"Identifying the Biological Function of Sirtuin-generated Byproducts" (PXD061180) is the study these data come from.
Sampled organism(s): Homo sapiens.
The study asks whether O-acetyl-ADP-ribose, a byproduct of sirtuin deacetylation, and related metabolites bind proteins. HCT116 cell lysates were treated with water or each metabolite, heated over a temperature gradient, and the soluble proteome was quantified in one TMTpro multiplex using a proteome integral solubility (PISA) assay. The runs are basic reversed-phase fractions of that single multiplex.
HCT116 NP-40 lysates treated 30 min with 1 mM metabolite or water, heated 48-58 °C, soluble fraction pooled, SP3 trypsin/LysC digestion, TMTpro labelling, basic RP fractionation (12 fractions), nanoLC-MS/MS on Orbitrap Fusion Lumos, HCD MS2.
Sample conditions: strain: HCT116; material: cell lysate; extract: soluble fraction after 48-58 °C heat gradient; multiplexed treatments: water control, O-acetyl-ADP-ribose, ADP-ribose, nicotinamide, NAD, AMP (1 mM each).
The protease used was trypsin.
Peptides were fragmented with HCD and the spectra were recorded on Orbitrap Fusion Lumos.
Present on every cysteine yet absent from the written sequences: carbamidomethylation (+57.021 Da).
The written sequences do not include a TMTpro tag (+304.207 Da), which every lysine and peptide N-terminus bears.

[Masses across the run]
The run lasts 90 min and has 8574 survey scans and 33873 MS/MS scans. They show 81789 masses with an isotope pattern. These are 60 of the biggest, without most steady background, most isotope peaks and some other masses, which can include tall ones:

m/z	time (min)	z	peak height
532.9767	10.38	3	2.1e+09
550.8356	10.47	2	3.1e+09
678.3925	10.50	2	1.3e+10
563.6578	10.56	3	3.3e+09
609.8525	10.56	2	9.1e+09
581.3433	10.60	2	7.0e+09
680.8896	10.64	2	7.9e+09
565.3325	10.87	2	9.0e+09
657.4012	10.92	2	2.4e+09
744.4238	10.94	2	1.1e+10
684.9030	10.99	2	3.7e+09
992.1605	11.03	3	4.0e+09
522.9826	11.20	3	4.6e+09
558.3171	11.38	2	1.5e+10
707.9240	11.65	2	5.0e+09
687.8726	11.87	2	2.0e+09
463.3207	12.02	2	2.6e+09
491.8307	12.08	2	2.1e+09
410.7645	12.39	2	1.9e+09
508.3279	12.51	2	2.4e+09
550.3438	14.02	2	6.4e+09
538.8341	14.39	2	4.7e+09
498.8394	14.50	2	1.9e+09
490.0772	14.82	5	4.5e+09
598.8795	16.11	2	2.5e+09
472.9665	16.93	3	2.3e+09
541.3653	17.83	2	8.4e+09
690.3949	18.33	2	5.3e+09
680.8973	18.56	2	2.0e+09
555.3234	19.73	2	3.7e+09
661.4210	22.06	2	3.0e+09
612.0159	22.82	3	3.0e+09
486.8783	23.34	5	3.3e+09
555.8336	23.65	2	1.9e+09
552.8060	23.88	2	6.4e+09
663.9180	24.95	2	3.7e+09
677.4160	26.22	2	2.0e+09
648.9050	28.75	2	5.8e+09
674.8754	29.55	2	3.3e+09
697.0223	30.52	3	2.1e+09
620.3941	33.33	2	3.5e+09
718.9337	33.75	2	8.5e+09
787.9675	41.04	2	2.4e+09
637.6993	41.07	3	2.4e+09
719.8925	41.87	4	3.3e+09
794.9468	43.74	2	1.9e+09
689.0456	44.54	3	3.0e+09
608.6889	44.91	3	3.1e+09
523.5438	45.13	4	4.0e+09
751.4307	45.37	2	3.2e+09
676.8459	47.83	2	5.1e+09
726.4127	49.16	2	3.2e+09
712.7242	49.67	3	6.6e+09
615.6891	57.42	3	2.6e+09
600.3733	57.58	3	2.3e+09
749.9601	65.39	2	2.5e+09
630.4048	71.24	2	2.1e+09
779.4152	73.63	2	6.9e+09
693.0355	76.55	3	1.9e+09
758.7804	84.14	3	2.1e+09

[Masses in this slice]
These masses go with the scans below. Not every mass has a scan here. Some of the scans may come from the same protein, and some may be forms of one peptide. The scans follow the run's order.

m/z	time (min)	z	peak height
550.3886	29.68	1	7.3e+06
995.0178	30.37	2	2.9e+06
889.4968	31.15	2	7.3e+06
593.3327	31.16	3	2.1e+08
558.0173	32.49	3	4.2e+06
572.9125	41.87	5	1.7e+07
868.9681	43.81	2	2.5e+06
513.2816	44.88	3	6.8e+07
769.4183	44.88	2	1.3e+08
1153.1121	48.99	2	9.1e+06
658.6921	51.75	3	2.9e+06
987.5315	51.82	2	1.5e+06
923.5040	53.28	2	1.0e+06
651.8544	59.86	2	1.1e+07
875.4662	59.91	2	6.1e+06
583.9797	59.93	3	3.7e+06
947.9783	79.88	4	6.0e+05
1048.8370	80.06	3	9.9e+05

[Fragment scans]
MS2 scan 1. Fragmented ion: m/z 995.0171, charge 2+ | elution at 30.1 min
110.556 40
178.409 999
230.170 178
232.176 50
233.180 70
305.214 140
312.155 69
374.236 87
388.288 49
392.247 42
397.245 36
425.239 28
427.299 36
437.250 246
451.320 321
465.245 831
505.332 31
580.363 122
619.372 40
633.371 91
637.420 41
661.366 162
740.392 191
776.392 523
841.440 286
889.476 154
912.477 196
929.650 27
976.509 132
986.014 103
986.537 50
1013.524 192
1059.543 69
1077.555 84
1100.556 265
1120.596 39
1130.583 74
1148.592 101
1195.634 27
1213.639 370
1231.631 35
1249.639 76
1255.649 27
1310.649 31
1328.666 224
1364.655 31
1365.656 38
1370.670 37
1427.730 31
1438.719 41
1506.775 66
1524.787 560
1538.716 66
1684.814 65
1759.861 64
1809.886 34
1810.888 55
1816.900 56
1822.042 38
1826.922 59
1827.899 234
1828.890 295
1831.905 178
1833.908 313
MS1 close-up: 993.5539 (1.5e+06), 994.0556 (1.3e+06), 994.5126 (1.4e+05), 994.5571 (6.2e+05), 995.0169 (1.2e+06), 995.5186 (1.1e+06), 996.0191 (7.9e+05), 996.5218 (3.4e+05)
Marked peaks: 305.21 [cleaved tag]; 312.16 [internal PVD]; 425.24 [internal PVDL]; 437.25 [a1]; 451.32 [y1]; 465.25 [b1]; 580.36 [y2]; 633.37 [a3]; 661.37 [b3]; 740.39 [y3]; 776.39 [b4]; 841.44 [y4]; 889.48 [b5]; 912.48 [y5]; 976.51 [b6]; 986.01 [p-H2O 2+]; 1013.52 [y6]; 1059.54 [b7-H2O]; 1077.56 [b7]; 1100.56 [y7]; 1120.60 [a8]; 1130.58 [b8-H2O]; 1148.59 [b8]; 1195.63 [y8-H2O]; 1213.64 [y8]; 1231.63 [b9-H2O]; 1249.64 [b9]; 1310.65 [y9-H2O]; 1328.67 [y9]; 1427.73 [y10]; 1506.78 [y11-H2O]; 1524.79 [y11]; 1538.72 [b11]
Top candidate: CPVDLSTATCEK, 99%
Protein: Integrin alpha-2 (ITGA2, P17301)

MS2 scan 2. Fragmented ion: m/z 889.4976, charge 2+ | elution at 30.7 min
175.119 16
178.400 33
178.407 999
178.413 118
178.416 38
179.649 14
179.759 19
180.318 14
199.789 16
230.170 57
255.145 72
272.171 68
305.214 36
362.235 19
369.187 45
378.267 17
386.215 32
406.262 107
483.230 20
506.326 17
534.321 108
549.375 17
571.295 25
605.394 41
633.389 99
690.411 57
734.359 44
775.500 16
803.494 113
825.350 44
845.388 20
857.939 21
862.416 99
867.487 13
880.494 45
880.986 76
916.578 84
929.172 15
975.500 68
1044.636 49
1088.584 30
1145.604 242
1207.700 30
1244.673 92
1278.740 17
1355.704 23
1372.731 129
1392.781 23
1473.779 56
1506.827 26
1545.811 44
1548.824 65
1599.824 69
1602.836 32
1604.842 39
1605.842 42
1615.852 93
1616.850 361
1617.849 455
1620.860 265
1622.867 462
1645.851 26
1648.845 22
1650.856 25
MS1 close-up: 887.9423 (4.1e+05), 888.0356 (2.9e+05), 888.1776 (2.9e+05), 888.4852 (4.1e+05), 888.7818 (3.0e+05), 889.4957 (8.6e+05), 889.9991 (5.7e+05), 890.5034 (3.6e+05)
Marked peaks: 175.12 [y1]; 255.15 [y2-NH3]; 272.17 [y2]; 305.21 [cleaved tag]; 369.19 [y3-NH3]; 378.27 [a1]; 386.22 [y3]; 406.26 [b1]; 483.23 [y4-NH3]; 506.33 [a2]; 534.32 [b2]; 571.30 [y5]; 605.39 [a3]; 633.39 [b3]; 690.41 [b4]; 734.36 [y6]; 775.50 [a5]; 803.49 [b5]; 845.39 [y7-NH3]; 862.42 [y7]; 880.49 [p-H2O 2+]; 880.99 [p-NH3 2+]; 916.58 [b6]; 975.50 [y8]; 1044.64 [b7]; 1088.58 [y9]; 1145.60 [y10]; 1207.70 [b8]; 1244.67 [y11]; 1278.74 [b9]; 1355.70 [y12-NH3]; 1372.73 [y12]; 1392.78 [b10]; 1506.83 [b11]
Top candidate: TQVGLIQYANNPR, 99%
Protein: Integrin alpha-2 (ITGA2, P17301)

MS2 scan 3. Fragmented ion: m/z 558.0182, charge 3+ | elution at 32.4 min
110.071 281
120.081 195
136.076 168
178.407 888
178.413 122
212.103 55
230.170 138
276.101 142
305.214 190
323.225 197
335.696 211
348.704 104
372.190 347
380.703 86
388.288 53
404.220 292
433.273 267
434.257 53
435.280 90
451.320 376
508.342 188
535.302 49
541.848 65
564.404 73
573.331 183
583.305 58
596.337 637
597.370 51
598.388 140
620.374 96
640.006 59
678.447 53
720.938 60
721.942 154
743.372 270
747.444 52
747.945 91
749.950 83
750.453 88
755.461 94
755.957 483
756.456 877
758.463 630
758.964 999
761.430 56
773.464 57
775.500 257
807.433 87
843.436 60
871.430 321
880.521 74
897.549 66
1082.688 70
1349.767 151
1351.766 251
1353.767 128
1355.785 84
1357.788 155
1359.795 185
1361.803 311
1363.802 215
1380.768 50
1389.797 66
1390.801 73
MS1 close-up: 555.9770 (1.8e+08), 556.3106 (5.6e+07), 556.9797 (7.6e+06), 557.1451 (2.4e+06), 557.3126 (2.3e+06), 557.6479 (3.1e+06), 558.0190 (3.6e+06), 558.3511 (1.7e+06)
Marked peaks: 305.21 [cleaved tag]; 335.70 [b3-NH3 2+]; 434.26 [b1]; 451.32 [y1]; 541.85 [y7 2+]; 564.40 [y2]; 573.33 [b2-NH3]; 678.45 [y3]; 775.50 [y4]; 880.52 [b5-NH3]; 897.55 [b5]; 1082.69 [y7]
Top candidate: ERPPLPNLK, 99%
Protein: Protein diaphanous homolog 3 (DIAPH3, Q9NSV4)

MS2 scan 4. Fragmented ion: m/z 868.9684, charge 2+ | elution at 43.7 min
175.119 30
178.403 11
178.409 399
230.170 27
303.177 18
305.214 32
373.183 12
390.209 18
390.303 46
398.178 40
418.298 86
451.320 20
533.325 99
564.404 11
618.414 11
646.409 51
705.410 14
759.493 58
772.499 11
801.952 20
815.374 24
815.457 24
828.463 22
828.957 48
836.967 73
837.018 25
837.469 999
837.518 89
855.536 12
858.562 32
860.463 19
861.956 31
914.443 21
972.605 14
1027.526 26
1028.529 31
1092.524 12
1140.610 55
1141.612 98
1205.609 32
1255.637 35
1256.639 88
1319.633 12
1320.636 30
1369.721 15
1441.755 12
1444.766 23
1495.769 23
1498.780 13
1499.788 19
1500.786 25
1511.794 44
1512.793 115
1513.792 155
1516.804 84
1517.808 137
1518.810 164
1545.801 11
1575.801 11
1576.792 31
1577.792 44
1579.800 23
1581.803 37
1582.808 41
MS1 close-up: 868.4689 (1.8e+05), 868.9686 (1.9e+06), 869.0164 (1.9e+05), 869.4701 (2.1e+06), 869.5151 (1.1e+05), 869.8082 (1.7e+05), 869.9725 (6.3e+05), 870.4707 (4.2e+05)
Marked peaks: 175.12 [y1]; 303.18 [y2]; 305.21 [cleaved tag]; 373.18 [y3-NH3]; 390.21 [y3]; 390.30 [a1]; 418.30 [b1]; 533.33 [b2]; 618.41 [a3]; 646.41 [b3]; 759.49 [b4]; 815.37 [y8-CH4SO]; 836.97 [p-CH4SO 2+]; 858.56 [b5]; 914.44 [y9-CH4SO]; 972.61 [b6]; 1027.53 [y10-CH4SO]; 1028.53 [y10-CH4SO isotope]; 1140.61 [y11-CH4SO]; 1255.64 [y12-CH4SO]; 1319.63 [y12]; 1545.80 [b12-NH3]
Top candidate: IDILVNNGGM[Oxidation]SQR, 90%
Protein: Dehydrogenase/reductase SDR family member 7 (DHRS7, Q9Y394)

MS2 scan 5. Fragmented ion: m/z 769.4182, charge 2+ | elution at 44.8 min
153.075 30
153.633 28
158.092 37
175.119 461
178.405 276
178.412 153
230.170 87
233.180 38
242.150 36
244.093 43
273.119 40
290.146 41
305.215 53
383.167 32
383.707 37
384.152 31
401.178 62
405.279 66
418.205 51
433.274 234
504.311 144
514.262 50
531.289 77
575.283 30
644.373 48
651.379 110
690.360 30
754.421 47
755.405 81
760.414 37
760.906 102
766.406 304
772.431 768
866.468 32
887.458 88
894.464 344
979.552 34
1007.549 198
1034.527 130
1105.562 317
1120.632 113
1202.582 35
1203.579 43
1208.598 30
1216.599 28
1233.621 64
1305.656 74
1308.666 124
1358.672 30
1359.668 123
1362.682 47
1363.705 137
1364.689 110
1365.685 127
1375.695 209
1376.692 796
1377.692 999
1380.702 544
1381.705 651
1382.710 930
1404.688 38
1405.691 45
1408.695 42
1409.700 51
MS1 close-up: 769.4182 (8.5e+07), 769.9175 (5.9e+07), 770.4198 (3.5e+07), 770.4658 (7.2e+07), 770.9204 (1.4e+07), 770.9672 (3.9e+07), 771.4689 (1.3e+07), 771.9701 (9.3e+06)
Marked peaks: 158.09 [y1-NH3]; 175.12 [y1]; 242.15 [internal QI]; 244.09 [internal DQ]; 273.12 [y2-NH3]; 290.15 [y2]; 305.22 [cleaved tag]; 401.18 [y3-NH3]; 405.28 [a1]; 418.21 [y3]; 433.27 [b1]; 504.31 [b2]; 514.26 [y4-NH3]; 531.29 [y4]; 644.37 [y5]; 651.38 [b3]; 754.42 [y6-H2O]; 755.41 [y6-NH3]; 760.41 [p-H2O 2+]; 760.91 [p-NH3 2+]; 766.41 [b4]; 772.43 [y6]; 866.47 [a5]; 887.46 [y7]; 894.46 [b5]; 979.55 [a6]; 1007.55 [b6]; 1034.53 [y8]; 1105.56 [y9]; 1120.63 [b7]
Top candidate: QAFDQILQDR, 99%
Protein: Integrin alpha-2 (ITGA2, P17301)

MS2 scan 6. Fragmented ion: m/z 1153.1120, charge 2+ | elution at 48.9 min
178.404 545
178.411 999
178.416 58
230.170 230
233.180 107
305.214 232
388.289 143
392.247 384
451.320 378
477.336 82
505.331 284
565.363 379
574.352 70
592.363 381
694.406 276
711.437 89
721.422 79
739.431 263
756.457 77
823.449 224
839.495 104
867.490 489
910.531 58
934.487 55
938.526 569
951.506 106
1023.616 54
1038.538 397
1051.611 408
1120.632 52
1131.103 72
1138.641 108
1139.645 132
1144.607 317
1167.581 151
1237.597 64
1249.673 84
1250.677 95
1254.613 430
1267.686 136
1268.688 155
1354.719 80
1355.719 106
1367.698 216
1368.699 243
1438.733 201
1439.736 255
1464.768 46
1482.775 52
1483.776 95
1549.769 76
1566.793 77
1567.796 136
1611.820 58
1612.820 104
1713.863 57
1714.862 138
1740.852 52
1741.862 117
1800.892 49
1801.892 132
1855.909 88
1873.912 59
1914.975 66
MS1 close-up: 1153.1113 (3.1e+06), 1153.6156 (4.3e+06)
Marked peaks: 305.21 [cleaved tag]; 392.25 [b1]; 451.32 [y1]; 477.34 [a2]; 505.33 [b2]; 565.36 [y2]; 574.35 [b3-H2O]; 592.36 [b3]; 694.41 [y3]; 711.44 [a4]; 721.42 [b4-H2O]; 739.43 [b4]; 823.45 [y4]; 839.50 [a5]; 867.49 [b5]; 910.53 [a6]; 934.49 [y5-NH3]; 938.53 [b6]; 951.51 [y5]; 1023.62 [a7]; 1038.54 [y6]; 1051.61 [b7]; 1120.63 [b8-H2O]; 1138.64 [b8]; 1139.65 [b8 isotope]; 1144.61 [p-NH3 2+]; 1167.58 [y7]; 1237.60 [y8-NH3]; 1249.67 [b9-H2O]; 1250.68 [b9-H2O isotope]; 1254.61 [y8]; 1267.69 [b9]; 1268.69 [b9 isotope]; 1354.72 [b10]; 1355.72 [b10 isotope]; 1367.70 [y9]; 1368.70 [y9 isotope]; 1438.73 [y10]; 1439.74 [y10 isotope]; 1464.77 [b11-H2O]; 1482.78 [b11]; 1549.77 [y11-NH3]; 1566.79 [y11]; 1567.80 [y11 isotope]; 1611.82 [b12]; 1612.82 [b12 isotope]; 1713.86 [y12]; 1740.85 [b13]; 1800.89 [y13]
Top candidate: SLSFQALSESQEENK, 99%
Protein: Integrin alpha-2 (ITGA2, P17301)

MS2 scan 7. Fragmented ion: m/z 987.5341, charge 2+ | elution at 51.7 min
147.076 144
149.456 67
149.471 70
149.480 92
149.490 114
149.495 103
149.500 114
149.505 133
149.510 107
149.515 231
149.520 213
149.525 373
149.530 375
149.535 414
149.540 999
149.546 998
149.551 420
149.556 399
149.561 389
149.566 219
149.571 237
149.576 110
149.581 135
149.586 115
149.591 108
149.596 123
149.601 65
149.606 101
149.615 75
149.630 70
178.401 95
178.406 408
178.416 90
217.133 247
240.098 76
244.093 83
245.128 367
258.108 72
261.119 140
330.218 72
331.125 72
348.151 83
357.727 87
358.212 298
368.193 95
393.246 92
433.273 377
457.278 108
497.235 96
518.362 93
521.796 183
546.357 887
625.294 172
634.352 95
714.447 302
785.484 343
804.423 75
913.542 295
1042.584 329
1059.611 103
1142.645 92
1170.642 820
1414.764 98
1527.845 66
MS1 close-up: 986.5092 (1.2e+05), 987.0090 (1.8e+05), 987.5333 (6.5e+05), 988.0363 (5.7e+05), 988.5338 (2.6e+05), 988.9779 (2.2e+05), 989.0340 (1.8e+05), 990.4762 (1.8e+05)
Marked peaks: 147.08 [y1]; 244.09 [y2-NH3]; 261.12 [y2]; 331.13 [y3-NH3]; 348.15 [y3]; 358.21 [internal PFI]; 368.19 [internal PAAQ]; 433.27 [b1]; 457.28 [internal PFIV]; 497.24 [internal PAAQE]; 518.36 [a2]; 546.36 [b2]; 625.29 [internal PAAQEQ]; 714.45 [b4]; 785.48 [b5]; 804.42 [y7]; 913.54 [b6]; 1042.58 [b7]; 1142.65 [a8]; 1170.64 [b8]; 1414.76 [b10]; 1527.85 [b11]
Top candidate: QIPAAQEQPFIVSNQ, 99%
Protein: Integrin alpha-2 (ITGA2, P17301)

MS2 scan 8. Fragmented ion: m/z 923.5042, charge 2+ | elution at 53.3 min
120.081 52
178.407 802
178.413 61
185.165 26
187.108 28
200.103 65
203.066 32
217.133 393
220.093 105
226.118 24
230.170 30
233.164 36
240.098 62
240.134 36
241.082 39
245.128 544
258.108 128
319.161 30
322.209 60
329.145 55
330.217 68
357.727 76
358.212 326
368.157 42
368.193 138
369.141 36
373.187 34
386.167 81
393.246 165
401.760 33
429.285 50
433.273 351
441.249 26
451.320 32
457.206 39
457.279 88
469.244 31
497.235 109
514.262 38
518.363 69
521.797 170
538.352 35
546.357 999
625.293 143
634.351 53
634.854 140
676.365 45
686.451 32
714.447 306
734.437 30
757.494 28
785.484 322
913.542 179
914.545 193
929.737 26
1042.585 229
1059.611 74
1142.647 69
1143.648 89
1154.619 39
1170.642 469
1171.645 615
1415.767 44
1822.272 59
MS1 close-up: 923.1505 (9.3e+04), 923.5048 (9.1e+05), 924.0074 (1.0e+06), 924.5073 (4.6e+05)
Relative to scan 7, this peptide measures about 128.06 Da lighter. Shared peaks include that scan's b1, b2, b4, b5, b6, b7 and b8. Shifted by that mass: that scan's y3 to 220.09 (y2 here), y7 to 676.37 (y6 here).
Marked peaks: 120.08 [F immonium]; 203.07 [y2-NH3]; 220.09 [y2]; 240.13 [internal PAA]; 319.16 [y3]; 329.15 [internal AQE]; 358.21 [internal PFI]; 368.16 [internal QEQ-H2O]; 368.19 [internal PAAQ]; 373.19 [internal QPF]; 386.17 [internal QEQ]; 433.27 [b1]; 457.21 [internal AQEQ]; 457.28 [internal PFIV]; 497.24 [internal PAAQE]; 518.36 [a2]; 546.36 [b2]; 625.29 [internal PAAQEQ]; 676.37 [y6]; 686.45 [a4]; 714.45 [b4]; 757.49 [a5]; 785.48 [b5]; 913.54 [b6]; 914.55 [b6 isotope]; 1042.59 [b7]; 1142.65 [a8]; 1143.65 [a8 isotope]; 1170.64 [b8]; 1171.65 [b8 isotope]
Top candidate: QIPAAQEQPFIVSN, 99%
Protein: Integrin alpha-2 (ITGA2, P17301)

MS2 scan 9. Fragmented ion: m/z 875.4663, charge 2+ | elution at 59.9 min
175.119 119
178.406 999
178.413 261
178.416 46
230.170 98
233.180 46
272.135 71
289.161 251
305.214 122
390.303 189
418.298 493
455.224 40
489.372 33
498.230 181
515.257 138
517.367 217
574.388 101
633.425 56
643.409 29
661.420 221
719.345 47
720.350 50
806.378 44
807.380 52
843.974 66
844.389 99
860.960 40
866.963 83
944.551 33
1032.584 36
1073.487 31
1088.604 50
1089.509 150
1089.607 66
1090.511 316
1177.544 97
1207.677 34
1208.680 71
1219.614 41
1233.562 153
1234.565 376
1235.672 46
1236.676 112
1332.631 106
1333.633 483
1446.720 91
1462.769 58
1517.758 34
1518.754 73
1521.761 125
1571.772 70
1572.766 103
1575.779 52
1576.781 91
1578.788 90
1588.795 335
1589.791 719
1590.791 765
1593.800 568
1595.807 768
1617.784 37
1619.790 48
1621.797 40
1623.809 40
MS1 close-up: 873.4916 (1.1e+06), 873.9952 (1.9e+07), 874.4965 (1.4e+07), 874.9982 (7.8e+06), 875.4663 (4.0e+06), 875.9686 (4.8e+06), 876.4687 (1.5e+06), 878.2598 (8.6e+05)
Marked peaks: 175.12 [y1]; 272.14 [y2-NH3]; 289.16 [y2]; 305.21 [cleaved tag]; 390.30 [a1]; 418.30 [b1]; 489.37 [a2]; 498.23 [y4-NH3]; 515.26 [y4]; 517.37 [b2]; 574.39 [b3]; 633.43 [a4]; 643.41 [b4-H2O]; 661.42 [b4]; 719.35 [y6]; 806.38 [y7]; 944.55 [b6]; 1088.60 [b8]; 1089.51 [y9]; 1089.61 [b8 isotope]; 1207.68 [a9]; 1233.56 [y11]; 1235.67 [b9]; 1332.63 [y12]
Top candidate: LVGSPWSGFPENR, 99%
Protein: Integrin alpha-2 (ITGA2, P17301)

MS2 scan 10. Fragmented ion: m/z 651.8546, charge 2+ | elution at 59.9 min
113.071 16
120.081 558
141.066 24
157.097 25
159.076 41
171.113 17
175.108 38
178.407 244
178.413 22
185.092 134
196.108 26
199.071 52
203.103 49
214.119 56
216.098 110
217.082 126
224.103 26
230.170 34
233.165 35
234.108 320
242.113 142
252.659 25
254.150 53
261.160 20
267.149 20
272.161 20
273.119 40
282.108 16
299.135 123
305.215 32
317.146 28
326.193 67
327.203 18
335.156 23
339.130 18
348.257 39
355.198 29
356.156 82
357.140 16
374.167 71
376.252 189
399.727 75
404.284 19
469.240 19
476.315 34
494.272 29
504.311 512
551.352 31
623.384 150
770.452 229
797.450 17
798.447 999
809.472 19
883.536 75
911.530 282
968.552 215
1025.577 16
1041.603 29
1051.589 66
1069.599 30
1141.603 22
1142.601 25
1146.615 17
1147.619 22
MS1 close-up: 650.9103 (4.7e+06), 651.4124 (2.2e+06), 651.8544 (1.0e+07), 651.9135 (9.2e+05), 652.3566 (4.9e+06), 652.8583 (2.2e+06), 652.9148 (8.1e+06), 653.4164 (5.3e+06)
Marked peaks: 120.08 [F immonium]; 141.07 [internal GT-H2O]; 159.08 [internal GT]; 171.11 [internal LG]; 175.11 [internal TT-CO]; 185.09 [internal TT-H2O]; 203.10 [internal TT]; 216.10 [y2-H2O]; 217.08 [y2-NH3]; 233.17 [internal FL-CO]; 234.11 [y2]; 254.15 [internal LGT-H2O]; 261.16 [internal FL]; 272.16 [internal LGT]; 305.22 [cleaved tag]; 317.15 [y3-H2O]; 335.16 [y3]; 348.26 [a1]; 374.17 [y4-H2O]; 376.25 [b1]; 476.32 [a2]; 504.31 [b2]; 623.38 [a3]; 770.45 [a4]; 798.45 [b4]; 883.54 [a5]; 911.53 [b5]; 968.55 [b6]; 1041.60 [a7]; 1051.59 [b7-H2O]; 1069.60 [b7]
Top candidate: AQFFLGTTN, 99%
Protein: Armadillo repeat-containing protein 1 (ARMC1, Q9NVT9)

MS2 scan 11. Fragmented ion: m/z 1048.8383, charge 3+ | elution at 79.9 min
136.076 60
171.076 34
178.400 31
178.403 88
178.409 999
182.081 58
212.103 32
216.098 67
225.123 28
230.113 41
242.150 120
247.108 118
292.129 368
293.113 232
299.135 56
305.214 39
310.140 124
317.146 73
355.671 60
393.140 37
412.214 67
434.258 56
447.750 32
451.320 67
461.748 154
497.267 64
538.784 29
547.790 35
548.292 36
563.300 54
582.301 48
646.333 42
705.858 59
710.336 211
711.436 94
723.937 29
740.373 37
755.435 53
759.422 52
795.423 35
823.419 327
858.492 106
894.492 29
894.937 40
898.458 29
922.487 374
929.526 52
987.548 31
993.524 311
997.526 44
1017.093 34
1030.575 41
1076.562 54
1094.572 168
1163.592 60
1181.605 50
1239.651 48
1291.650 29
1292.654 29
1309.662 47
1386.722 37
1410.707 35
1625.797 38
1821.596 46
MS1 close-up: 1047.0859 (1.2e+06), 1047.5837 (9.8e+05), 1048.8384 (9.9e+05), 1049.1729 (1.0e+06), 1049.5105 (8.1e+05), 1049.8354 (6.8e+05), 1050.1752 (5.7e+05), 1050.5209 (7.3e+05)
Marked peaks: 136.08 [Y immonium]; 182.08 [y1]; 242.15 [internal GAI]; 292.13 [y2-H2O]; 293.11 [y2-NH3]; 299.14 [internal TSQ-H2O]; 305.21 [cleaved tag]; 310.14 [y2]; 317.15 [internal TSQ]; 393.14 [internal YGGD]; 434.26 [b1]; 563.30 [b2]; 646.33 [b3-CH4SO]; 710.34 [b3]; 759.42 [b4-CH4SO]; 795.42 [a4]; 823.42 [b4]; 858.49 [b5-CH4SO]; 894.49 [a5]; 922.49 [b5]; 929.53 [b6-CH4SO]; 993.52 [b6]; 1030.58 [b7-CH4SO]; 1076.56 [b7-H2O]; 1094.57 [b7]; 1163.59 [b8-H2O]; 1181.61 [b8]; 1291.65 [b9-H2O]; 1292.65 [b9-H2O isotope]; 1309.66 [b9]; 1410.71 [b10]; 1625.80 [b12]
Top candidate: EEM[Oxidation]IVATSQTSQYGGDLTNTFGAIQY, 99%
Protein: Integrin alpha-2 (ITGA2, P17301)

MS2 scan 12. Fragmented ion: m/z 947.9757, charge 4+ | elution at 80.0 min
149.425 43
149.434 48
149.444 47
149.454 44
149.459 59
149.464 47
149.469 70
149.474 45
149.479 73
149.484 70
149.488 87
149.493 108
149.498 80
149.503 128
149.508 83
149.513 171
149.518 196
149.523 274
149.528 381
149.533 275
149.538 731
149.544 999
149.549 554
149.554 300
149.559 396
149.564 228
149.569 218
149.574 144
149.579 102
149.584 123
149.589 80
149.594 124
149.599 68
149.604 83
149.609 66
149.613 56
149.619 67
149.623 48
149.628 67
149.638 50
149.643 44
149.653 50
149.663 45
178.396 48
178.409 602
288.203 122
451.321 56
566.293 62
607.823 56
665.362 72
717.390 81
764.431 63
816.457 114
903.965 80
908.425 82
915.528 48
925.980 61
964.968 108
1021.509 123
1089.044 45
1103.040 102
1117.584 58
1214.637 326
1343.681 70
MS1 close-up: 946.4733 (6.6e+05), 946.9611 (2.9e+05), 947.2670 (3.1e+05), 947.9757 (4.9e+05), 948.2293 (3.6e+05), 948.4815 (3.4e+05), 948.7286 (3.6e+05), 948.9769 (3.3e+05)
Marked peaks: 288.20 [y2]; 566.29 [b2]; 607.82 [y11 2+]; 665.36 [b3]; 717.39 [y6]; 764.43 [b4]; 816.46 [y7]; 908.43 [b13 2+]; 915.53 [y8]; 964.97 [b14 2+]; 1021.51 [b15 2+]; 1103.04 [b16 2+]; 1117.58 [y10]; 1214.64 [y11]; 1343.68 [y12]
Top candidate: NM[Oxidation]VVNQAQSCPEHIIYIQEPSDVVNSLDLR, 90%
Protein: Integrin alpha-2 (ITGA2, P17301)

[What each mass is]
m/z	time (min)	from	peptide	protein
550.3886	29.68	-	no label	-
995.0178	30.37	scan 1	CPVDLSTATCEK	ITGA2
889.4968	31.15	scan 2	TQVGLIQYANNPR	ITGA2
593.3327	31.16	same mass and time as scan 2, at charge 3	TQVGLIQYANNPR	ITGA2
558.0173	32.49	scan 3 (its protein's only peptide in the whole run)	ERPPLPNLK	DIAPH3 (rests on one peptide)
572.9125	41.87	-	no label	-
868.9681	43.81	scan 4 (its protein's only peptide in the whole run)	IDILVNNGGM[Oxidation]SQR	DHRS7 (rests on one peptide)
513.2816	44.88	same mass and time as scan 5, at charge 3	QAFDQILQDR	ITGA2
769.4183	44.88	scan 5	QAFDQILQDR	ITGA2
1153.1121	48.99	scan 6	SLSFQALSESQEENK	ITGA2
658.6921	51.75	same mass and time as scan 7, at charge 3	QIPAAQEQPFIVSNQ	ITGA2
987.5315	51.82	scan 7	QIPAAQEQPFIVSNQ	ITGA2
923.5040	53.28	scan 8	QIPAAQEQPFIVSN	ITGA2
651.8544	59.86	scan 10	AQFFLGTTN	ARMC1
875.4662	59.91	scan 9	LVGSPWSGFPENR	ITGA2
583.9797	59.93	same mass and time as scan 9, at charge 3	LVGSPWSGFPENR	ITGA2
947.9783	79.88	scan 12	NM[Oxidation]VVNQAQSCPEHIIYIQEPSDVVNSLDLR	ITGA2
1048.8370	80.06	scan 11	EEM[Oxidation]IVATSQTSQYGGDLTNTFGAIQY	ITGA2

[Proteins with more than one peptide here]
- Scans 1, 2, 5, 6, 7, 8, 9, 11 and 12: 9 peptides of Integrin alpha-2 (ITGA2, P17301). These scans cover residues 64-76, 83-94, 209-221, 233-258, 422-431, 728-757, 805-819 and 907-921 of its 1181 residues.